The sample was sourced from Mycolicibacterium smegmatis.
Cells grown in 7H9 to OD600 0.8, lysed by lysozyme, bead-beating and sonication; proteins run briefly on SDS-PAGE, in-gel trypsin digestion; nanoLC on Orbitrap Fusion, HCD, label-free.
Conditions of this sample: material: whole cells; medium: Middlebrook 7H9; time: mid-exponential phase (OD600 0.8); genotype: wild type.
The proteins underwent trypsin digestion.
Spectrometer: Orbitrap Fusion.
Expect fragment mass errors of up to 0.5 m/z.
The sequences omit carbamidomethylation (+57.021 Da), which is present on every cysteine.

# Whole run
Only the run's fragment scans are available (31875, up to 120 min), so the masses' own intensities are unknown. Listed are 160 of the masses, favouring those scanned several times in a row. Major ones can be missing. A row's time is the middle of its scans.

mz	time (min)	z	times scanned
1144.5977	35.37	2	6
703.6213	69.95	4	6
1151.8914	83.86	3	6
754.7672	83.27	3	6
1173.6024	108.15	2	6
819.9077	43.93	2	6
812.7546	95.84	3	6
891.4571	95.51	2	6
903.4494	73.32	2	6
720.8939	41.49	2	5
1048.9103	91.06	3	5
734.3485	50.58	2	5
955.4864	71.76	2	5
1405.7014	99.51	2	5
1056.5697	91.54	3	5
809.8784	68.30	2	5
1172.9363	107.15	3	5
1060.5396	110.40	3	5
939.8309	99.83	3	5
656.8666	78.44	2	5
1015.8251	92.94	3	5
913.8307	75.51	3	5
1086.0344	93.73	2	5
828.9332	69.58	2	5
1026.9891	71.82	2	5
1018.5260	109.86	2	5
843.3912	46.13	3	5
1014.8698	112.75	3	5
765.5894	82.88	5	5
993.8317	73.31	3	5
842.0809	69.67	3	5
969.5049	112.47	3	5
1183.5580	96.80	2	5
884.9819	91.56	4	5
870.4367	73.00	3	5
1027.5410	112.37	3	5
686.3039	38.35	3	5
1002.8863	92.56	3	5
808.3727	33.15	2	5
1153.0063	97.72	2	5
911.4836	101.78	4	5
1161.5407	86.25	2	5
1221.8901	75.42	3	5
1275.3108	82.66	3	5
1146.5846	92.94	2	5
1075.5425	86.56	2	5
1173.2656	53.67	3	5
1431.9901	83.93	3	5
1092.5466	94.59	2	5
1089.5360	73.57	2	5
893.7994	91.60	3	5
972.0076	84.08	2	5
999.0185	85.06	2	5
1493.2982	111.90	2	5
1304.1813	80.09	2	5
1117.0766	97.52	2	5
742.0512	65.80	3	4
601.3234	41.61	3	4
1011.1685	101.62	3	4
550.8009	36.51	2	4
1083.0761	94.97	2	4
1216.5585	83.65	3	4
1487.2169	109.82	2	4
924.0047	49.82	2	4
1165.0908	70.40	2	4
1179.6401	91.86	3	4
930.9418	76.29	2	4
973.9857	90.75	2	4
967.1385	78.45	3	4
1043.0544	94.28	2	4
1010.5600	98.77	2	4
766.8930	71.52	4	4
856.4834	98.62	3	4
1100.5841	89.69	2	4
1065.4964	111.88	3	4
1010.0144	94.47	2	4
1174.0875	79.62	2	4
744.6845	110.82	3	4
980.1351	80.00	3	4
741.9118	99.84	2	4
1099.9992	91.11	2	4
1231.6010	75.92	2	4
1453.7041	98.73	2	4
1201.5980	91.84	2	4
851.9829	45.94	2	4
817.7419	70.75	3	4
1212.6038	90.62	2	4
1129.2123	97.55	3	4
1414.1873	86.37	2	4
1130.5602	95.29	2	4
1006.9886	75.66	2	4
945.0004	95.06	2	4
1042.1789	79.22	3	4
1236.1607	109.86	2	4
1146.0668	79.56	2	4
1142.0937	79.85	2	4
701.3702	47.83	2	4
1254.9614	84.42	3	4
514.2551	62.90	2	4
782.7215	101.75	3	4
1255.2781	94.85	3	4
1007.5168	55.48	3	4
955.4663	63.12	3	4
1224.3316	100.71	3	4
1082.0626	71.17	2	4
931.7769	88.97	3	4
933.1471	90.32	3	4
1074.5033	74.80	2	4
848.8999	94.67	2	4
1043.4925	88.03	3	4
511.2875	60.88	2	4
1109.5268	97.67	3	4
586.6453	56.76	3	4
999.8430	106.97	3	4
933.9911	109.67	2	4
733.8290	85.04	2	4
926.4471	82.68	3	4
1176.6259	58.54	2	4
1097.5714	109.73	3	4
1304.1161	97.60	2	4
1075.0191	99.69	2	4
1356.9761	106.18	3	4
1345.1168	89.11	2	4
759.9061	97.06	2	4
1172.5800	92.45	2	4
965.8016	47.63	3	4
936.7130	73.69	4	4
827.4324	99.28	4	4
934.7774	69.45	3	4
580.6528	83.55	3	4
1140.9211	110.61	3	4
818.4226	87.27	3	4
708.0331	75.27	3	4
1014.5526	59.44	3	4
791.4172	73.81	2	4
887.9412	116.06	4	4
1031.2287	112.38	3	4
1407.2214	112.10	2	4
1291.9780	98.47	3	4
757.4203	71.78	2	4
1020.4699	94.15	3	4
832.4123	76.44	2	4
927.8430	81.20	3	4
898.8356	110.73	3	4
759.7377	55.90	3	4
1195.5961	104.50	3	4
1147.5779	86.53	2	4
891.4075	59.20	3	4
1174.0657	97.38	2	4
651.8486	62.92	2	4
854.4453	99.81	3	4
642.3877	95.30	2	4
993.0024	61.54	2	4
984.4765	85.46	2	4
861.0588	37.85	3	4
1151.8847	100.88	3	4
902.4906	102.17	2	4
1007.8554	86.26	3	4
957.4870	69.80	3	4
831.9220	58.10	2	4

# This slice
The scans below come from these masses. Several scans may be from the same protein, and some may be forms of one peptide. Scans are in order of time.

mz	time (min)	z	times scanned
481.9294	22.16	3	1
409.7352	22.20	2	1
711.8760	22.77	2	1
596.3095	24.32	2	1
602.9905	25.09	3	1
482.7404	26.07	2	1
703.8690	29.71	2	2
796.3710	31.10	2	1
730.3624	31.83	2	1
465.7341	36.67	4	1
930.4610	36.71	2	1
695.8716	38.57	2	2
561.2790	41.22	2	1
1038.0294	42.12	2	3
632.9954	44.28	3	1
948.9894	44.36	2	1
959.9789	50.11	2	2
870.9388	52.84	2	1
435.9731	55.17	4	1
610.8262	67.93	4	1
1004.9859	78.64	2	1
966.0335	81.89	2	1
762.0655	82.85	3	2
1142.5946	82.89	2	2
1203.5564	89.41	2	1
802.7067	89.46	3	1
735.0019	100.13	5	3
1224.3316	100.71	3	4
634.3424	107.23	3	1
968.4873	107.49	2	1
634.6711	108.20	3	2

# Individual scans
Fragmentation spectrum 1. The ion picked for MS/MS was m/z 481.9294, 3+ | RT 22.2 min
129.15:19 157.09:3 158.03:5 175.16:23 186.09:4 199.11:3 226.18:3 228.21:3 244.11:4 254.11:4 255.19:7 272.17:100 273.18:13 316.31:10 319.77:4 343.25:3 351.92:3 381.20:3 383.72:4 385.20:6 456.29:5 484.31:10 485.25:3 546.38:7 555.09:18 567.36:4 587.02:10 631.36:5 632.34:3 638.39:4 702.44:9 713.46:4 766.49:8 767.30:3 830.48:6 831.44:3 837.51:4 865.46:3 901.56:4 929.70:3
Candidate sequences:
  RVEVM[Oxidation]AQVKDPR (99%)
Protein: Polyphosphate kinase (ppk, A0QUZ3)
Fragment annotation: 272.17 is y2, 175.16 is y1, 129.15 is a1, 316.31 is b5^2, 587.02 is b10^2, 484.31 is b4, 702.44 is b6, 255.19 is y2-NH3, 830.48 is b7, 385.20 is b3, 631.36 is b5, 228.21 is a2, 831.44 is b7 iso1, 351.92 is b6^2, 485.25 is b4 iso1, 157.09 is y1-H2O, 632.34 is b5 iso1

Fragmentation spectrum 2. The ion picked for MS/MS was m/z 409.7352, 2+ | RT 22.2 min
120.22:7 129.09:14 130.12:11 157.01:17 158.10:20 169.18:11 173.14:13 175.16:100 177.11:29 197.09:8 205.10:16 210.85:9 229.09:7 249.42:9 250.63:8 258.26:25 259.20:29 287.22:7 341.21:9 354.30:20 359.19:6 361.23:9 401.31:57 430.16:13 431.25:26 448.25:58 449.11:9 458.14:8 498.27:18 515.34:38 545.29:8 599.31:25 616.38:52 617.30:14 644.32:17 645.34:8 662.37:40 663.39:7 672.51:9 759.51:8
Candidate sequences:
  RFGSPVR (99%)
Protein: Polyphosphate kinase (ppk, A0QUZ3)
Fragment annotation: 175.16 is y1, 448.25 is b4, 616.38 is a6, 662.37 is y6, 515.34 is y5, 431.25 is b4-NH3, 258.26 is y5^2, 354.30 is y3-NH3, 158.10 is y1-NH3, 498.27 is y5-NH3, 644.32 is b6, 129.09 is a1, 430.16 is b4-H2O, 449.11 is b4 iso1, 361.23 is b3, 458.14 is y4, 545.29 is b5, 120.22 is F immonium, 663.39 is y6 iso1, 287.22 is b2-NH3

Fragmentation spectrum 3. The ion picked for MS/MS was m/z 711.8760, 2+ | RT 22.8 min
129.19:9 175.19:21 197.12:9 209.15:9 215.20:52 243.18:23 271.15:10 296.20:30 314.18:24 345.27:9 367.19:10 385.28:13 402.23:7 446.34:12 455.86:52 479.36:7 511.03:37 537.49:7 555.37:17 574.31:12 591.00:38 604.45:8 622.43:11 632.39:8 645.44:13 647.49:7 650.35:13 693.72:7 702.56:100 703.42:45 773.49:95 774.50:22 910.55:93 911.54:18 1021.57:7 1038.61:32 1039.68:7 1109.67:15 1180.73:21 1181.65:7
Candidate sequences:
  EIAAQHAGAQTGIR (99%)
Protein: Polyphosphate kinase (ppk, A0QUZ3)
Fragment annotation: 702.56 is y7, 773.49 is y8, 910.55 is y9, 215.20 is a2, 455.86 is y9^2, 591.00 is y12^2, 511.03 is y10-H2O^2, 1038.61 is y10, 296.20 is b3-H2O, 314.18 is b3, 243.18 is b2, 774.50 is y8 iso1, 1180.73 is y12, 175.19 is y1, 911.54 is y9 iso1, 555.37 is y11^2, 1109.67 is y11, 385.28 is b4, 645.44 is y6, 650.35 is b6, 574.31 is y5, 446.34 is y4, 622.43 is a6, 367.19 is b4-H2O, 271.15 is y2-NH3, 345.27 is y3, 632.39 is b6-H2O, 1181.65 is y12 iso1, 1021.57 is y10-NH3, 1039.68 is y10 iso1, 647.49 is y13^2

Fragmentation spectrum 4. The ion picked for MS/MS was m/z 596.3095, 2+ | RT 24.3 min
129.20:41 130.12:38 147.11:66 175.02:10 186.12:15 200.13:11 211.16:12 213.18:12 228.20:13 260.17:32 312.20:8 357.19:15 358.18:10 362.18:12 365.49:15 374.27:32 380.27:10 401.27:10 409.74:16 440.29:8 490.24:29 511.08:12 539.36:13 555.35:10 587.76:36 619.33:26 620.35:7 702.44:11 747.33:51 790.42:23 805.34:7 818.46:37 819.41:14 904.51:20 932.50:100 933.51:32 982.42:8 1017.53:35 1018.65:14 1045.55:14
Candidate sequences:
  ARFDEQANIK (99%)
Protein: Polyphosphate kinase (ppk, A0QUZ3)
Fragment annotation: 932.50 is b8, 147.11 is y1, 747.33 is b6, 129.20 is y1-H2O, 818.46 is b7, 587.76 is parent-H2O^2, 260.17 is y2, 374.27 is y3, 933.51 is b8 iso1, 490.24 is b4, 619.33 is b5, 790.42 is a7, 357.19 is b3-H2O, 819.41 is b7 iso1, 1045.55 is b9, 228.20 is b2, 211.16 is b2-NH3, 200.13 is a2, 702.44 is y6, 555.35 is y5-H2O, 620.35 is b5 iso1

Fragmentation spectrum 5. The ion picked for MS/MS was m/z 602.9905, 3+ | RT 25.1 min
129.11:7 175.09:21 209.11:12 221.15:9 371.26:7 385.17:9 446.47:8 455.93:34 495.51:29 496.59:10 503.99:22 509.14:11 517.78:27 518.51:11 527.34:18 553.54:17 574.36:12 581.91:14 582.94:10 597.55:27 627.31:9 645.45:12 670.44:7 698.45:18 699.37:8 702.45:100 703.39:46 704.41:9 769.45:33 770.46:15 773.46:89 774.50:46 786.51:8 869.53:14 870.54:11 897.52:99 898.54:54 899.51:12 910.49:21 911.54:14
Against scan 3, the neutral mass is about 384.21 Da heavier. Recurring here: scan 3's y1, y4, y5, y6, y7, y8, y9 and y9^2. Shifted by that mass: scan 3's b2 to 627.31 (b5 here), b3 to 698.45 (b6 here), b4 to 769.45 (b7 here).
Candidate sequences:
  IDREIAAQHAGAQTGIR (99%)
Protein: Polyphosphate kinase (ppk, A0QUZ3)
Fragment annotation: 702.45 is y7, 897.52 is b8, 773.46 is y8, 898.54 is b8 iso1, 774.50 is y8 iso1, 703.39 is y7 iso1, 455.93 is y9^2, 769.45 is b7, 517.78 is b9^2, 910.49 is y9, 175.09 is y1, 698.45 is b6, 527.34 is y15^3, 553.54 is b10^2, 770.46 is b7 iso1, 581.91 is b11^2 or y12-H2O^2, 911.54 is y9 iso1, 645.45 is y6, 574.36 is y5, 627.31 is b5, 385.17 is b3 or b7^2, 446.47 is y4, 699.37 is b6 iso1, 670.44 is a6

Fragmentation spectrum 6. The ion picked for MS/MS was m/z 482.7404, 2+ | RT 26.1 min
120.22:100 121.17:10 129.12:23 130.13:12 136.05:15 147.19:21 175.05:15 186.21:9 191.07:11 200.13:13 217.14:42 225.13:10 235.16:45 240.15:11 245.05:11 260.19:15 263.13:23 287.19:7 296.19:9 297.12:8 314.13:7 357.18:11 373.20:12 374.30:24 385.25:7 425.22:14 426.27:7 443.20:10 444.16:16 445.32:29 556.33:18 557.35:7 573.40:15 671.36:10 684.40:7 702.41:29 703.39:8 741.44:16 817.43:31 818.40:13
Against scan 4, this peptide measures about 227.14 Da lighter. The peaks in common include that scan's y1, y2, y3 and y6. Moved by the same mass: scan 4's b4 to 263.13 (b2 here).
Candidate sequences:
  FDEQANIK (99%)
Protein: Polyphosphate kinase (ppk, A0QUZ3)
Fragment annotation: 235.16 is a2, 817.43 is y7, 445.32 is y4, 702.41 is y6, 374.30 is y3, 129.12 is y1-H2O, 263.13 is b2, 147.19 is y1, 556.33 is y5-NH3, 260.19 is y2, 573.40 is y5, 245.05 is b2-H2O, 703.39 is y6 iso1, 557.35 is y5-NH3 iso1, 684.40 is y6-H2O, 287.19 is y5^2

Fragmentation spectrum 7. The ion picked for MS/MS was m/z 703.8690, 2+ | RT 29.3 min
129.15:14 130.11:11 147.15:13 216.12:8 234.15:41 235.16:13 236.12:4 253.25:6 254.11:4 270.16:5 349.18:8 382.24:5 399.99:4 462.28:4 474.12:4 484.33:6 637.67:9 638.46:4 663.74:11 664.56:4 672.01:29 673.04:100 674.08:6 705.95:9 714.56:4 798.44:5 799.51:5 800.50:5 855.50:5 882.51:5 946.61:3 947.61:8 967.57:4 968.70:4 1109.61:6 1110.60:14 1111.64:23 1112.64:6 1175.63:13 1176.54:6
Candidate sequences:
  LRELTGAGM[Oxidation]LDSK (99%)
Protein: Elongation factor Ts (tsf, A0QVB9)
Fragment annotation: 234.15 is y2, 129.15 is y1-H2O, 147.15 is y1, 216.12 is y2-H2O, 349.18 is y3, 484.33 is a4, 253.25 is b2-NH3, 798.44 is b8, 382.24 is b3-NH3, 270.16 is b2, 462.28 is y4

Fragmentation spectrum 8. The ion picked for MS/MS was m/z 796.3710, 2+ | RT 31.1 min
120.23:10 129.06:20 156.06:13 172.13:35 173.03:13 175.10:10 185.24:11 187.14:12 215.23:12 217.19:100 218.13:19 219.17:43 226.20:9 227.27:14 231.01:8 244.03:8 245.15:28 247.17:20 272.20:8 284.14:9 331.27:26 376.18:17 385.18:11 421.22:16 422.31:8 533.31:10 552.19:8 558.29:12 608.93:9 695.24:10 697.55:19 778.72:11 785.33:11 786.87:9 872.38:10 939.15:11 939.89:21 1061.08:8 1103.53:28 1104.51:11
Candidate sequences:
  FVELGSSSHDSDGVR (99%)
Protein: Polyphosphate kinase (ppk, A0QUZ3)
Fragment annotation: 219.17 is a2, 1103.53 is y11, 331.27 is y3, 247.17 is b2, 376.18 is b3, 1104.51 is y11 iso1, 785.33 is y7, 872.38 is y8, 533.31 is y5, 175.10 is y1, 608.93 is y12^2, 552.19 is y11^2

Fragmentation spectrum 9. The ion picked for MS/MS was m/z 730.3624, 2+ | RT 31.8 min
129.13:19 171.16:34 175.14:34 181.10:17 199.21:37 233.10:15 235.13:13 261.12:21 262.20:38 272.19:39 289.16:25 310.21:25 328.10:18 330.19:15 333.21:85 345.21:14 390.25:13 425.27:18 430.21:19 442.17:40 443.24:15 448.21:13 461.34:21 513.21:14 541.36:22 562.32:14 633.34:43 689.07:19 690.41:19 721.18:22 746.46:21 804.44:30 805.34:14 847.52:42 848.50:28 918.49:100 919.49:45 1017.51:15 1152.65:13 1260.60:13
Candidate sequences:
  QANDIDLTDLWR (90%)
Protein: Uncharacterized protein (MSMEI_6442, I7FVD2)
Fragment annotation: 918.49 is y7, 919.49 is y7 iso1, 175.14 is y1, 721.18 is parent-H2O^2, 690.41 is y5, 1260.60 is y10

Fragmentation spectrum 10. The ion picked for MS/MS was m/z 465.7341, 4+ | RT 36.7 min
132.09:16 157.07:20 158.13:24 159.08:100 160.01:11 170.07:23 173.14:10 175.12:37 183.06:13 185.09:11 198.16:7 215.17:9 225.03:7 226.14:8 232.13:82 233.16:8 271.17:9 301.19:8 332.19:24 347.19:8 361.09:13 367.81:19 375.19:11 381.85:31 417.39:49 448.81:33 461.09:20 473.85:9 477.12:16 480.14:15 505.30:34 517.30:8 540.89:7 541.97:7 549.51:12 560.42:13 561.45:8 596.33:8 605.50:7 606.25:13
Candidate sequences:
  HDSHWVALPQEGQTVR (99%)
Protein: Polyphosphate kinase (ppk, A0QUZ3)
Fragment annotation: 159.08 is W immonium, 417.39 is b7^2, 175.12 is y1, 381.85 is b6^2, 158.13 is y1-NH3, 332.19 is b5^2, 157.07 is y1-H2O, 477.12 is b4, 560.42 is y5, 375.19 is y3, 473.85 is b8^2, 540.89 is y10-H2O^2, 225.03 is a2

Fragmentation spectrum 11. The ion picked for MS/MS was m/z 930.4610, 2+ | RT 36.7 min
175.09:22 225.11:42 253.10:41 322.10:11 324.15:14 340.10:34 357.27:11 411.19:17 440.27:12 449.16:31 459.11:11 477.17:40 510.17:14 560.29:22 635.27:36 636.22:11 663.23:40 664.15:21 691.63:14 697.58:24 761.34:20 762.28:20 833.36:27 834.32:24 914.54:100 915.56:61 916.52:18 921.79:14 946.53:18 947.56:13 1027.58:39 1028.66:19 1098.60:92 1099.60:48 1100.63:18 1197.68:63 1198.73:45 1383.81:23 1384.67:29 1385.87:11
The same neutral mass as scan 10, at another charge and at about the same time. The peaks in common include that scan's b4, y1 and y5.
Candidate sequences:
  HDSHWVALPQEGQTVR (99%)
Protein: Polyphosphate kinase (ppk, A0QUZ3)
Fragment annotation: 914.54 is y8, 1098.60 is y10, 1197.68 is y11, 915.56 is y8 iso1, 1099.60 is y10 iso1, 1198.73 is y11 iso1, 225.11 is a2, 253.10 is b2, 477.17 is b4, 663.23 is b5, 1027.58 is y9, 635.27 is a5, 340.10 is b3, 449.16 is a4, 833.36 is b7, 1383.81 is y12, 175.09 is y1, 560.29 is y5, 664.15 is b5 iso1, 762.28 is b6, 1028.66 is y9 iso1, 946.53 is b8, 921.79 is parent-H2O^2, 947.56 is b8 iso1, 357.27 is y3-H2O, 459.11 is b4-H2O, 322.10 is b3-H2O

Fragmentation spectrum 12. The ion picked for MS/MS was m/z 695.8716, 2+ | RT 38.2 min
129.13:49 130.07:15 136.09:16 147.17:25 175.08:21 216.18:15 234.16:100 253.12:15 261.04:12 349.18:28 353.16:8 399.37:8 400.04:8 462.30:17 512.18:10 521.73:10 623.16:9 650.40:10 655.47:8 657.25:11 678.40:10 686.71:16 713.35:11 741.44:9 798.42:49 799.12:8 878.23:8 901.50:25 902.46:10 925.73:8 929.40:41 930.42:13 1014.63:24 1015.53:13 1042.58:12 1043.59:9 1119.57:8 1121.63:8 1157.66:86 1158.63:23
Compared with scan 7, this peptide measures about 15.99 Da lighter. Shared peaks include that scan's b8, y1, y2, y3 and y4.
Candidate sequences:
  LRELTGAGMLDSK (99%)
Protein: Elongation factor Ts (tsf, A0QVB9)
Fragment annotation: 234.16 is y2, 1157.66 is b11, 129.13 is y1-H2O, 798.42 is b8, 929.40 is b9, 349.18 is y3, 147.17 is y1, 901.50 is a9, 1014.63 is a10, 1158.63 is b11 iso1, 462.30 is y4, 686.71 is parent-H2O^2, 253.12 is b2-NH3, 216.18 is y2-H2O, 930.42 is b9 iso1, 1042.58 is b10, 650.40 is y6, 512.18 is b4, 741.44 is b7, 1043.59 is b10 iso1, 1121.63 is y11, 399.37 is b3, 400.04 is b8^2

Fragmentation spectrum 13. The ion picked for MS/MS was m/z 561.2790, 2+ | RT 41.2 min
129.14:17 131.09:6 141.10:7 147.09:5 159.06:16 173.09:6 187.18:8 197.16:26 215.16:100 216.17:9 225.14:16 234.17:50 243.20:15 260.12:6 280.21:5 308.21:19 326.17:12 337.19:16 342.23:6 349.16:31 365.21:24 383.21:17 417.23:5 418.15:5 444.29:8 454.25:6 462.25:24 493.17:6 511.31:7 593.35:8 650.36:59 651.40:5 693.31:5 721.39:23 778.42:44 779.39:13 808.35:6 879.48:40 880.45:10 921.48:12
Against scan 12, the neutral mass is about 269.19 Da lighter. Shared peaks include that scan's y1, y2, y3, y4 and y6. Shifted by that mass: scan 12's b4 to 243.20 (b2 here).
Candidate sequences:
  ELTGAGMLDSK (99%)
Protein: Elongation factor Ts (tsf, A0QVB9)
Fragment annotation: 215.16 is a2, 650.36 is y6, 234.17 is y2, 778.42 is y8, 879.48 is y9, 349.16 is y3, 462.25 is y4, 721.39 is y7, 383.21 is b4-H2O, 129.14 is y1-H2O, 225.14 is b2-H2O, 243.20 is b2, 779.39 is y8 iso1, 326.17 is b3-H2O, 880.45 is y9 iso1, 593.35 is y5, 511.31 is b6-H2O, 454.25 is b5-H2O, 147.09 is y1, 651.40 is y6 iso1

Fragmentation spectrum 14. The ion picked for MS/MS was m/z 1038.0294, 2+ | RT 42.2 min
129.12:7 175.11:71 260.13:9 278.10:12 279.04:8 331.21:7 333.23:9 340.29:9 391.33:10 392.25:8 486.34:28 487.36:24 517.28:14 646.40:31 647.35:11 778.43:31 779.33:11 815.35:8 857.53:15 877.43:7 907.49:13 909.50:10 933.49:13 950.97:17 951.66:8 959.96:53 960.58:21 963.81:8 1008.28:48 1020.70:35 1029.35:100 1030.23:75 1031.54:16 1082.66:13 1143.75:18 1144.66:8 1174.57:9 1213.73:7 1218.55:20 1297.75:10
Candidate sequences:
  YLTREDVPEDIVANERR (90%)
Protein: Elongation factor Ts (tsf, A0QVB9)
Fragment annotation: 1029.35 is parent-H2O^2, 175.11 is y1, 778.43 is b6, 646.40 is b5-NH3, 1218.55 is b10, 950.97 is b16^2, 857.53 is y7, 517.28 is b4-NH3, 779.33 is b6 iso1, 647.35 is b5-NH3 iso1, 1297.75 is y11, 260.13 is b2-NH3, 877.43 is b7, 331.21 is y2

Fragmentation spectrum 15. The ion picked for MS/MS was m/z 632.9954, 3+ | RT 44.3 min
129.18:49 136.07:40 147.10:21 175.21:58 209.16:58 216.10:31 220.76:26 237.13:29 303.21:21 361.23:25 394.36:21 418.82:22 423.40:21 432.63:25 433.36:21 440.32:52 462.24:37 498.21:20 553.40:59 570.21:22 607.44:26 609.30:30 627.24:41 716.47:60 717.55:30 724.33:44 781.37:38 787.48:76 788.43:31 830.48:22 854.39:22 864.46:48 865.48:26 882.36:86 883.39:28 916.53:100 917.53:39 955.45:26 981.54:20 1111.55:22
Candidate sequences:
  RAAYFDGTVEAYLHKR (99%)
Protein: Elongation factor Ts (tsf, A0QVB9)
Fragment annotation: 916.53 is y7, 882.36 is b8, 787.48 is y6, 716.47 is y5, 553.40 is y4, 175.21 is y1, 440.32 is y3, 129.18 is a1, 864.46 is b8-H2O, 724.33 is b6, 627.24 is parent-H2O^3, 136.07 is Y immonium, 917.53 is y7 iso1, 781.37 is b7, 462.24 is b4, 788.43 is y6 iso1, 717.55 is y5 iso1, 609.30 is b5, 883.39 is b8 iso1, 865.48 is b8-H2O iso1, 220.76 is y3^2, 432.63 is b8-H2O^2, 394.36 is y6^2, 303.21 is y2, 981.54 is b9

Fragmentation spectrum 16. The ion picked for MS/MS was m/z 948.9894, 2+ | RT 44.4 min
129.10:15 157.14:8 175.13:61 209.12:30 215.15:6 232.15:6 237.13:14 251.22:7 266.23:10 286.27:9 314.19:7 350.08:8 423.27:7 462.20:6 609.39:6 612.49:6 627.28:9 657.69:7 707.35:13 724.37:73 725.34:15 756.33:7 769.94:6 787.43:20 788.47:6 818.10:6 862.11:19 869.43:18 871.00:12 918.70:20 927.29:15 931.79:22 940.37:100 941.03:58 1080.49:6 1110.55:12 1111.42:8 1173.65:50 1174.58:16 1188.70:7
The same neutral mass as scan 15, at another charge and at about the same time. The peaks in common include scan 15's b4, b5, b6, y1 and y6.
Candidate sequences:
  RAAYFDGTVEAYLHKR (90%)
Protein: Elongation factor Ts (tsf, A0QVB9)
Fragment annotation: 940.37 is parent-H2O^2, 724.37 is b6, 175.13 is y1, 1173.65 is y10, 787.43 is y6, 862.11 is b15^2 or y15-H2O^2, 1174.58 is y10 iso1, 129.10 is a1, 725.34 is b6 iso1, 707.35 is b6-NH3, 1110.55 is b10, 871.00 is y15^2, 286.27 is y2-NH3, 157.14 is y1-H2O, 1111.42 is b10 iso1, 423.27 is y3-NH3, 609.39 is b5, 788.47 is y6 iso1, 462.20 is b4

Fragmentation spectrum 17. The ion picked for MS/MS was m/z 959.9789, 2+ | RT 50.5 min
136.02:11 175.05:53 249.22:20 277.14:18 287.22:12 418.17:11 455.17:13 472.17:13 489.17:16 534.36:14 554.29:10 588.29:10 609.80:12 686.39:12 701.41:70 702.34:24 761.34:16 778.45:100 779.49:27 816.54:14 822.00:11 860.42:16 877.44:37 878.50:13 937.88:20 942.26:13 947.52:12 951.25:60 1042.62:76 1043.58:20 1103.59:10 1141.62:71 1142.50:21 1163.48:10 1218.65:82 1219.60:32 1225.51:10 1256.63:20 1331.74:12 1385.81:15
Relative to scan 14, the neutral mass is about 156.10 Da lighter. Recurring here: scan 14's b6, b7, b10 and y1. Shifted by that mass: that scan's y7 to 701.41 (y6 here), y11 to 1141.62 (y10 here).
Candidate sequences:
  YLTREDVPEDIVANER (99%)
Protein: Elongation factor Ts (tsf, A0QVB9)
Fragment annotation: 778.45 is b6, 1218.65 is b10, 1042.62 is y9, 1141.62 is y10, 701.41 is y6, 951.25 is parent-H2O^2, 175.05 is y1, 877.44 is b7, 1219.60 is b10 iso1, 779.49 is b6 iso1, 702.34 is y6 iso1, 1142.50 is y10 iso1, 1256.63 is y11, 249.22 is a2, 1043.58 is y9 iso1, 277.14 is b2, 489.17 is y4, 761.34 is b6-NH3, 860.42 is b7-NH3, 1385.81 is y12, 534.36 is b4, 816.54 is y7, 472.17 is y4-NH3, 1331.74 is b11, 287.22 is y2-NH3, 609.80 is b10^2, 822.00 is y14^2, 418.17 is y3, 588.29 is y5, 1103.59 is b9

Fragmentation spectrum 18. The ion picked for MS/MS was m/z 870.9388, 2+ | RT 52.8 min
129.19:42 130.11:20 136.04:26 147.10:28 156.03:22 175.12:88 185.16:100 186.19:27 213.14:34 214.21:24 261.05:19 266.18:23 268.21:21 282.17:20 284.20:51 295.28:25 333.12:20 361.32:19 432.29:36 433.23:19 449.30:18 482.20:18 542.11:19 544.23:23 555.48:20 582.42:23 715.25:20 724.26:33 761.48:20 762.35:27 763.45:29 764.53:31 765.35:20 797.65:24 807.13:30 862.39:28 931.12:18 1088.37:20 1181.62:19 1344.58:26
Compared with scan 15, the neutral mass is about 156.10 Da lighter. Shared peaks include scan 15's b6. Moved by the same mass: that scan's y2 to 147.10 (y1 here), y3 to 284.20 (y2 here).
Candidate sequences:
  RAAYFDGTVEAYLHK (90%)
Protein: Elongation factor Ts (tsf, A0QVB9)
Fragment annotation: 284.20 is y2, 129.19 is a1, 724.26 is b6, 763.45 is b7-H2O, 147.10 is y1, 136.04 is Y immonium, 1344.58 is b12, 266.18 is y2-H2O, 282.17 is b3-NH3, 1181.62 is b11

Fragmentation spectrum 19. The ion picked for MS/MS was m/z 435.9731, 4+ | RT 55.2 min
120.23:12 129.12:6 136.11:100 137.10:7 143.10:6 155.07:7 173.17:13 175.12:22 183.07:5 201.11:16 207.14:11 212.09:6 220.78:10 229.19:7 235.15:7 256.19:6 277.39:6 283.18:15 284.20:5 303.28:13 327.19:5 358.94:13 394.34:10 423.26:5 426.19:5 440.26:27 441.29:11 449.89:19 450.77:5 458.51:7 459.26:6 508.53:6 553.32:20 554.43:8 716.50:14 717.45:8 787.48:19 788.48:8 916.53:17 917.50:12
Against scan 15, the neutral mass is about 156.10 Da lighter. Shared peaks include scan 15's y2, y3, y3^2, y4, y5, y6, y6^2 and y7.
Candidate sequences:
  AAYFDGTVEAYLHKR (99%)
Protein: Elongation factor Ts (tsf, A0QVB9)
Fragment annotation: 136.11 is Y immonium, 440.26 is y3, 175.12 is y1, 553.32 is y4, 449.89 is y7-H2O^2, 787.48 is y6, 916.53 is y7, 716.50 is y5, 303.28 is y2, 358.94 is y5^2, 120.23 is F immonium, 917.50 is y7 iso1, 441.29 is y3 iso1, 394.34 is y6^2, 220.78 is y3^2, 788.48 is y6 iso1, 554.43 is y4 iso1, 717.45 is y5 iso1, 277.39 is y4^2, 143.10 is b2, 508.53 is y8^2, 423.26 is y3-NH3

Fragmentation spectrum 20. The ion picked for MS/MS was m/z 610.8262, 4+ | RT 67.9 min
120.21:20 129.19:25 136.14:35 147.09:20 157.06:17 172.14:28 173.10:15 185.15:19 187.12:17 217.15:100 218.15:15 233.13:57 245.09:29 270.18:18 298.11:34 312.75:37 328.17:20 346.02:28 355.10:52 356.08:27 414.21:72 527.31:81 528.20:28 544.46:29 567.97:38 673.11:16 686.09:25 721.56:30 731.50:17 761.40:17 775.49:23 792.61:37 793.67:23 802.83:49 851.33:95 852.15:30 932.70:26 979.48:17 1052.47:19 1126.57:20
Candidate sequences:
  RAADLPPAVGVLVEYQAGDADKGK (90%)
Protein: Elongation factor Ts (tsf, A0QVB9)
Fragment annotation: 527.31 is b5, 414.21 is b4, 312.75 is b6^2, 792.61 is b8, 136.14 is Y immonium, 721.56 is b7, 346.02 is y7^2, 528.20 is b5 iso1, 129.19 is a1 or y1-H2O, 686.09 is b14-H2O^2, 775.49 is y15^2 or b8-NH3, 793.67 is b8 iso1, 147.09 is y1, 1052.47 is y10, 187.12 is y2-NH3, 761.40 is y8

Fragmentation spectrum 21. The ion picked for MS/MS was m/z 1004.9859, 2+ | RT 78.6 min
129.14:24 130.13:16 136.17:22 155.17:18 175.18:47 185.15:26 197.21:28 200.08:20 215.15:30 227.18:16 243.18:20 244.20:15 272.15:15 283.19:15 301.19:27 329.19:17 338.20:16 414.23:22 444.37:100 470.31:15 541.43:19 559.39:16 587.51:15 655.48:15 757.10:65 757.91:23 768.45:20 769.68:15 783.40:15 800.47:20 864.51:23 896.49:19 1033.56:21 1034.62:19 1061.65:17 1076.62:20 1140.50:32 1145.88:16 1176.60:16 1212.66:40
Candidate sequences:
  LTAQLNEVFESAM[Oxidation]DPATR (90%)
Protein: Polyphosphate kinase (ppk, A0QUZ3)
Fragment annotation: 444.37 is y4, 175.18 is y1, 1140.50 is y10, 215.15 is b2, 197.21 is b2-H2O, 864.51 is y8, 414.23 is b4, 329.19 is y3-H2O, 559.39 is y5

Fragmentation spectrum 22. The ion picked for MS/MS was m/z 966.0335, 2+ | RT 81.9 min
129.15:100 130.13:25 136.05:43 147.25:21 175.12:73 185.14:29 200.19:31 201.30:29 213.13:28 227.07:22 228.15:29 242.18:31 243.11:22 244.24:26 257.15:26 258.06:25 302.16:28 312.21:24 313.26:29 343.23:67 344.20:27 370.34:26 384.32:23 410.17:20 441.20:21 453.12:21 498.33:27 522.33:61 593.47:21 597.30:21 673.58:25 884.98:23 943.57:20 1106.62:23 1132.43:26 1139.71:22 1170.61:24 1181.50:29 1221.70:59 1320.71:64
Candidate sequences:
  LKANALVDEQVIDALYR (98%)
Protein: Polyphosphate kinase (ppk, A0QUZ3)
Fragment annotation: 175.12 is y1, 1320.71 is y11, 522.33 is y4, 1221.70 is y10, 136.05 is Y immonium, 242.18 is b2, 313.26 is b3, 498.33 is b5, 1106.62 is y9, 593.47 is b6-H2O, 410.17 is b4-NH3

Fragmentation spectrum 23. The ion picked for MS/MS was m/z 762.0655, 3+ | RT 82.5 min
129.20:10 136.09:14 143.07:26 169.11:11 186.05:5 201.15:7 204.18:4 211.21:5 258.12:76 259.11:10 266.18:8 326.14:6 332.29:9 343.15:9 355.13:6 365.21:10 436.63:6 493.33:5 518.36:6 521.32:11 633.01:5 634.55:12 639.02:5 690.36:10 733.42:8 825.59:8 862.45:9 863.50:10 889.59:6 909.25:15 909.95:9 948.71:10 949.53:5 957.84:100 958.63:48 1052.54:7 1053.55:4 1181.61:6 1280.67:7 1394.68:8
Candidate sequences:
  AADLPPAVGVLVEYQAGDADKGK (99%)
Protein: Elongation factor Ts (tsf, A0QVB9)
Fragment annotation: 957.84 is y19^2, 258.12 is b3, 143.07 is b2, 909.25 is y18^2, 136.09 is Y immonium, 948.71 is y19-H2O^2, 690.36 is y7, 129.20 is y1-H2O, 863.50 is a10, 343.15 is a4, 332.29 is y3, 1052.54 is y10, 1280.67 is y12, 518.36 is y5, 889.59 is y9, 1181.61 is y11, 639.02 is y19^3, 204.18 is y2, 1053.55 is y10 iso1

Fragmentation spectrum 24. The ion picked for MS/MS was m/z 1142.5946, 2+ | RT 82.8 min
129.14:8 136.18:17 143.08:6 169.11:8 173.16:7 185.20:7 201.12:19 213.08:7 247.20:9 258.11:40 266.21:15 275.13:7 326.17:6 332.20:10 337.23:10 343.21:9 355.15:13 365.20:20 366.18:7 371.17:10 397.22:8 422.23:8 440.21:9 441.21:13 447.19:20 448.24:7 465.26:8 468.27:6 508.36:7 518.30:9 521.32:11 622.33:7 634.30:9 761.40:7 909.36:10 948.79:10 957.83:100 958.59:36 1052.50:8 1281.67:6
Same neutral mass as scan 23, in a different charge state and at about the same time. The peaks in common include that scan's b2, b3, y3, y5, y10, y18^2 and y19^2.
Candidate sequences:
  AADLPPAVGVLVEYQAGDADKGK (90%)
Protein: Elongation factor Ts (tsf, A0QVB9)
Fragment annotation: 957.83 is y19^2, 258.11 is b3, 447.19 is y4, 136.18 is Y immonium, 332.20 is y3, 371.17 is b4, 909.36 is y18^2, 440.21 is a5, 343.21 is a4, 518.30 is y5, 129.14 is y1-H2O, 1052.50 is y10, 448.24 is y4 iso1, 761.40 is y8, 143.08 is b2, 468.27 is b5

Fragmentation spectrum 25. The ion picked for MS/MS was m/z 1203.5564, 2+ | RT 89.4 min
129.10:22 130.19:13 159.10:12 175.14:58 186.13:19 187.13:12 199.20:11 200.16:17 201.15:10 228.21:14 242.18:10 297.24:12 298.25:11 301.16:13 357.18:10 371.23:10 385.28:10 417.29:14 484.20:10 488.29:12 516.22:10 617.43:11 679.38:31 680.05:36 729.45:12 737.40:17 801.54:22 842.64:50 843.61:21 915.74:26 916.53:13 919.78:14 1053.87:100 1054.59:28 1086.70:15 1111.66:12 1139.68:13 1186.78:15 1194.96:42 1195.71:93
Candidate sequences:
  NADFEVEEDRDEDLLQALER (99%)
Protein: Polyphosphate kinase (ppk, A0QUZ3)
Fragment annotation: 1053.87 is y17^2, 175.14 is y1, 842.64 is y7, 1194.96 is parent-H2O^2, 679.38 is y11^2, 915.74 is y15^2, 801.54 is y13^2, 843.61 is y7 iso1, 186.13 is b2, 1086.70 is y9, 417.29 is y3, 301.16 is b3, 488.29 is y4, 729.45 is y6

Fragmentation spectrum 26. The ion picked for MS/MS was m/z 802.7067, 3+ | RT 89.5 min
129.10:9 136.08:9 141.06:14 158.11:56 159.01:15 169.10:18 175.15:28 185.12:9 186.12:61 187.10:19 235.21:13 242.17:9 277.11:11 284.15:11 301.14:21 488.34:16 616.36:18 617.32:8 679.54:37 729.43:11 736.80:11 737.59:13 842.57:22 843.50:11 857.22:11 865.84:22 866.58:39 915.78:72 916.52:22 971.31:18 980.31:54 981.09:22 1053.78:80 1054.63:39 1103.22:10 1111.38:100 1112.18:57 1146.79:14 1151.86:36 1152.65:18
The same neutral mass as scan 25, in a different charge state and at about the same time. Shared peaks include that scan's b3, y1, y4, y6, y7, y11^2, y15^2 and y17^2.
Candidate sequences:
  NADFEVEEDRDEDLLQALER (99%)
Protein: Polyphosphate kinase (ppk, A0QUZ3)
Fragment annotation: 1111.38 is y18^2, 1053.78 is y17^2, 915.78 is y15^2, 186.12 is b2, 158.11 is a2, 980.31 is y16^2, 679.54 is y11^2, 175.15 is y1, 842.57 is y7, 865.84 is y14^2, 301.14 is b3, 616.36 is y5, 169.10 is b2-NH3, 488.34 is y4, 1146.79 is y19^2, 284.15 is b3-NH3, 729.43 is y6, 736.80 is y12^2, 843.50 is y7 iso1, 617.32 is y5 iso1

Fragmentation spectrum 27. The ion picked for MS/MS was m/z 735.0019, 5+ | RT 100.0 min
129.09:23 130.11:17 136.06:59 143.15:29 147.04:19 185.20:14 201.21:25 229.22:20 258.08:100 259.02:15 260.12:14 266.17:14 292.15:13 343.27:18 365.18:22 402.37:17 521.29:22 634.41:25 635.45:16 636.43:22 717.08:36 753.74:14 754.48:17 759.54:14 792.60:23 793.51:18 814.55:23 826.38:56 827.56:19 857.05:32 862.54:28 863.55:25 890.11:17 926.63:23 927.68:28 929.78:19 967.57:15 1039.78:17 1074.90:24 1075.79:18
Candidate sequences:
  AADLPPAVGVLVEYQAGDADKGKEAAHAVALQIAALK (90%)
Protein: Elongation factor Ts (tsf, A0QVB9)
Fragment annotation: 258.08 is b3, 136.06 is Y immonium, 826.38 is b17^2, 717.08 is y22^3, 857.05 is y25^3, 143.15 is b2, 927.68 is y27^3, 1074.90 is y22^2, 792.60 is b9, 926.63 is y9, 129.09 is y1-H2O, 636.43 is b7, 147.04 is y1, 343.27 is a4, 890.11 is y26^3, 402.37 is y4, 759.54 is y23^3

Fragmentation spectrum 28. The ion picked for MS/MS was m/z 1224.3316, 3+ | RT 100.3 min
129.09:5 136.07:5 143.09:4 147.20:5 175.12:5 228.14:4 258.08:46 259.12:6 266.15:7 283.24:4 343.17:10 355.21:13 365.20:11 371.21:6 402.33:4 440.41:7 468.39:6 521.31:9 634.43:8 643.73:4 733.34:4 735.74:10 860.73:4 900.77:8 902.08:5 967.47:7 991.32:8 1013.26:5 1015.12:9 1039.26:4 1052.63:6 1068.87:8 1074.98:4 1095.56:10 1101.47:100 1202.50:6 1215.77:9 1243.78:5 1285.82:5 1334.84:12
Same neutral mass as scan 27, at another charge and at about the same time. The peaks in common include that scan's b2, b3, y1, y4 and y22^2.
Candidate sequences:
  AADLPPAVGVLVEYQAGDADKGKEAAHAVALQIAALK (90%)
Protein: Elongation factor Ts (tsf, A0QVB9)
Fragment annotation: 258.08 is b3, 735.74 is b8, 343.17 is a4, 1215.77 is b13-NH3, 1068.87 is y32^3, 440.41 is a5, 371.21 is b4, 468.39 is b5, 136.07 is Y immonium, 147.20 is y1, 129.09 is y1-H2O, 643.73 is y6, 143.09 is b2, 1039.26 is y21^2, 402.33 is y4, 1074.98 is y22^2

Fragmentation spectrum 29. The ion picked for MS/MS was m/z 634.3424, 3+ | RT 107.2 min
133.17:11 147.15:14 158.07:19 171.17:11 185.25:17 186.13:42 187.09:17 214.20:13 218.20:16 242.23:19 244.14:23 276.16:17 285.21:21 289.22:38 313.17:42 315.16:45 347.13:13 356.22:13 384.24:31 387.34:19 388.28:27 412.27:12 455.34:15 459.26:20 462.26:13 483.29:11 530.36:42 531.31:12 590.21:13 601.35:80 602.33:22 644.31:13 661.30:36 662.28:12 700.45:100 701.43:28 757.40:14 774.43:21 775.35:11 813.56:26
Candidate sequences:
  NAEFQALADQIVAAAVAAK (99%)
Protein: Elongation factor Ts (tsf, A0QVB9)
Fragment annotation: 700.45 is y8, 601.35 is y7, 315.16 is b3, 186.13 is b2, 530.36 is y6, 289.22 is y3, 661.30 is b6, 701.43 is y8 iso1, 388.28 is y4, 813.56 is y9, 602.33 is y7 iso1, 774.43 is b7, 459.26 is y5, 158.07 is a2 or b3^2, 218.20 is y2, 147.15 is y1, 757.40 is b15^2 or b7-NH3, 644.31 is b6-NH3, 590.21 is b5, 462.26 is b4, 662.28 is b6 iso1, 531.31 is y6 iso1, 775.35 is b7 iso1

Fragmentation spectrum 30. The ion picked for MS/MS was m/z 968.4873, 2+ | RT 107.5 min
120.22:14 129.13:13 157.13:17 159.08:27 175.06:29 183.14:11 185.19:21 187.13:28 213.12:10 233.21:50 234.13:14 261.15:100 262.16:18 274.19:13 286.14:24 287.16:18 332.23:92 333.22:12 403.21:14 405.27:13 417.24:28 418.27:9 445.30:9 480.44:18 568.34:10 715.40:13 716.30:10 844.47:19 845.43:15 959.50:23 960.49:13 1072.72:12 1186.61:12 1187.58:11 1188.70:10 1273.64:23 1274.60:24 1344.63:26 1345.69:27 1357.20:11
Candidate sequences:
  FLAIFASNLDEFYMVR (99%)
Protein: Polyphosphate kinase (ppk, A0QUZ3)
Fragment annotation: 261.15 is b2, 332.23 is b3, 233.21 is a2, 175.06 is y1, 417.24 is a4, 1345.69 is y11 iso1, 1344.63 is y11, 959.50 is y7, 1273.64 is y10, 844.47 is y6, 157.13 is y1-H2O, 405.27 is y3, 960.49 is y7 iso1, 274.19 is y2, 715.40 is y5, 1186.61 is y9, 1187.58 is y9 iso1, 568.34 is y4, 445.30 is b4

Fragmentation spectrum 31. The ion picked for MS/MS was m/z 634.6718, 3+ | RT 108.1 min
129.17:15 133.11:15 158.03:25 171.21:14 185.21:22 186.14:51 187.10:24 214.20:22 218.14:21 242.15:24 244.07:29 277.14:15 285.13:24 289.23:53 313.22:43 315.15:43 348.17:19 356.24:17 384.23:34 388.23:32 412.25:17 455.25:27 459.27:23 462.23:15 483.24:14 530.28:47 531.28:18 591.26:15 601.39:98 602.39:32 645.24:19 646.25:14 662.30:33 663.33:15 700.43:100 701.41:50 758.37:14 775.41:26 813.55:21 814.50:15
Compared with scan 29, the neutral mass is about 0.99 Da heavier. Shared peaks include scan 29's y2, y3, y4, y5, y6, y7, y8 and y9.
Candidate sequences:
  NAEFQ[Deamidated]ALADQIVAAAVAAK (98%)
Protein: Elongation factor Ts (tsf, A0QVB9)
Fragment annotation: 700.43 is y8, 601.39 is y7, 289.23 is y3, 186.14 is b2, 701.41 is y8 iso1, 530.28 is y6, 315.15 is b3, 662.30 is b6, 602.39 is y7 iso1, 388.23 is y4, 775.41 is b7, 158.03 is a2 or b3^2, 459.27 is y5, 218.14 is y2, 813.55 is y9, 645.24 is b6-NH3, 531.28 is y6 iso1, 129.17 is y1-H2O, 462.23 is b4, 663.33 is b6 iso1, 591.26 is b5, 758.37 is b7-NH3 or b15^2

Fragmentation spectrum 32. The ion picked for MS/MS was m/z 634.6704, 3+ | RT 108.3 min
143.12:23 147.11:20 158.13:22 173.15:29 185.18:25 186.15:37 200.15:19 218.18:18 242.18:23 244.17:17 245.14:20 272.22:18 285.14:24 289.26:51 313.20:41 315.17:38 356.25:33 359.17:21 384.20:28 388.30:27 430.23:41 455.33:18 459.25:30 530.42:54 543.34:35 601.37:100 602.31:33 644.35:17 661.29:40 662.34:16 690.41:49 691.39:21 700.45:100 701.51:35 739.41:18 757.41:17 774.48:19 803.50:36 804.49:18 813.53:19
The same precursor as scan 31 and at about the same time. A modification may sit on another residue here, which would move the fragments between the two sites. The peaks in common include scan 31's y2, y3, y4, y5, y6, y7, y8 and y9.
Candidate sequences:
  NAEFQALADQ[Deamidated]IVAAAVAAK (80%)
  NAEFQ[Deamidated]ALADQIVAAAVAAK (15%)
The site of the modification is ambiguous.
Protein: Elongation factor Ts (tsf, A0QVB9)
Fragment annotation, taking the likeliest candidate: 700.45 is y8, 601.37 is y7, 530.42 is y6, 289.26 is y3, 661.29 is b6, 315.17 is b3, 186.15 is b2, 701.51 is y8 iso1, 602.31 is y7 iso1, 459.25 is y5, 388.30 is y4, 158.13 is a2, 147.11 is y1, 774.48 is b7, 813.53 is y9, 200.15 is y2-H2O, 272.22 is y3-NH3, 218.18 is y2, 757.41 is b7-NH3, 644.35 is b6-NH3, 662.34 is b6 iso1

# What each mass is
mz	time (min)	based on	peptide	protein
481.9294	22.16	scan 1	RVEVM[Oxidation]AQVKDPR	ppk
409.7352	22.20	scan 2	RFGSPVR	ppk
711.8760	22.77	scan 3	EIAAQHAGAQTGIR	ppk
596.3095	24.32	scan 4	ARFDEQANIK	ppk
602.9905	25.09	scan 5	IDREIAAQHAGAQTGIR	ppk
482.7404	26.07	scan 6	FDEQANIK	ppk
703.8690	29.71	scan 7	LRELTGAGM[Oxidation]LDSK	tsf
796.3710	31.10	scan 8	FVELGSSSHDSDGVR	ppk
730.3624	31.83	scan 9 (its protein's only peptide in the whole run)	QANDIDLTDLWR	Uncharacterized protein (I7FVD2) (rests on one peptide)
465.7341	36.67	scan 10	HDSHWVALPQEGQTVR	ppk
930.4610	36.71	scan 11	HDSHWVALPQEGQTVR	ppk
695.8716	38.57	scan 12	LRELTGAGMLDSK	tsf
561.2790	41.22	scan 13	ELTGAGMLDSK	tsf
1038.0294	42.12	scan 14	YLTREDVPEDIVANERR	tsf
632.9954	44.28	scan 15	RAAYFDGTVEAYLHKR	tsf
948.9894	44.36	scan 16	RAAYFDGTVEAYLHKR	tsf
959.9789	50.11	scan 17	YLTREDVPEDIVANER	tsf
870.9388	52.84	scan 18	RAAYFDGTVEAYLHK	tsf
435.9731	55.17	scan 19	AAYFDGTVEAYLHKR	tsf
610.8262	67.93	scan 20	RAADLPPAVGVLVEYQAGDADKGK	tsf
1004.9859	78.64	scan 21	LTAQLNEVFESAM[Oxidation]DPATR	ppk
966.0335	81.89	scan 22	LKANALVDEQVIDALYR	ppk
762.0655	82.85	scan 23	AADLPPAVGVLVEYQAGDADKGK	tsf
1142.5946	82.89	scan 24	AADLPPAVGVLVEYQAGDADKGK	tsf
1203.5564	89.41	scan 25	NADFEVEEDRDEDLLQALER	ppk
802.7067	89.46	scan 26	NADFEVEEDRDEDLLQALER	ppk
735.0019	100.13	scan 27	AADLPPAVGVLVEYQAGDADKGKEAAHAVALQIAALK	tsf
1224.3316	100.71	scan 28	AADLPPAVGVLVEYQAGDADKGKEAAHAVALQIAALK	tsf
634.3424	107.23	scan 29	NAEFQALADQIVAAAVAAK	tsf
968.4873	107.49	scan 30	FLAIFASNLDEFYMVR	ppk
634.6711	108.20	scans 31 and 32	NAEFQ[Deamidated]ALADQIVAAAVAAK	tsf

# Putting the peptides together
- Scans 1, 2, 3, 4, 5, 6, 8, 10, 11, 21, 22, 25, 26 and 30: 12 peptides of Polyphosphate kinase (ppk, A0QUZ3). These scans cover residues 90-105, 237-251, 283-302, 308-314, 458-467, 572-605, 673-702 and 708-723 of its 736 residues.
- Scans 7, 12, 13, 14, 15, 16, 17, 18, 19, 20, 23, 24, 27, 28, 29, 31 and 32: 11 peptides of Elongation factor Ts (tsf, A0QVB9). These scans cover residues 12-24, 82-100, 136-188 and 191-207 of its 275 residues.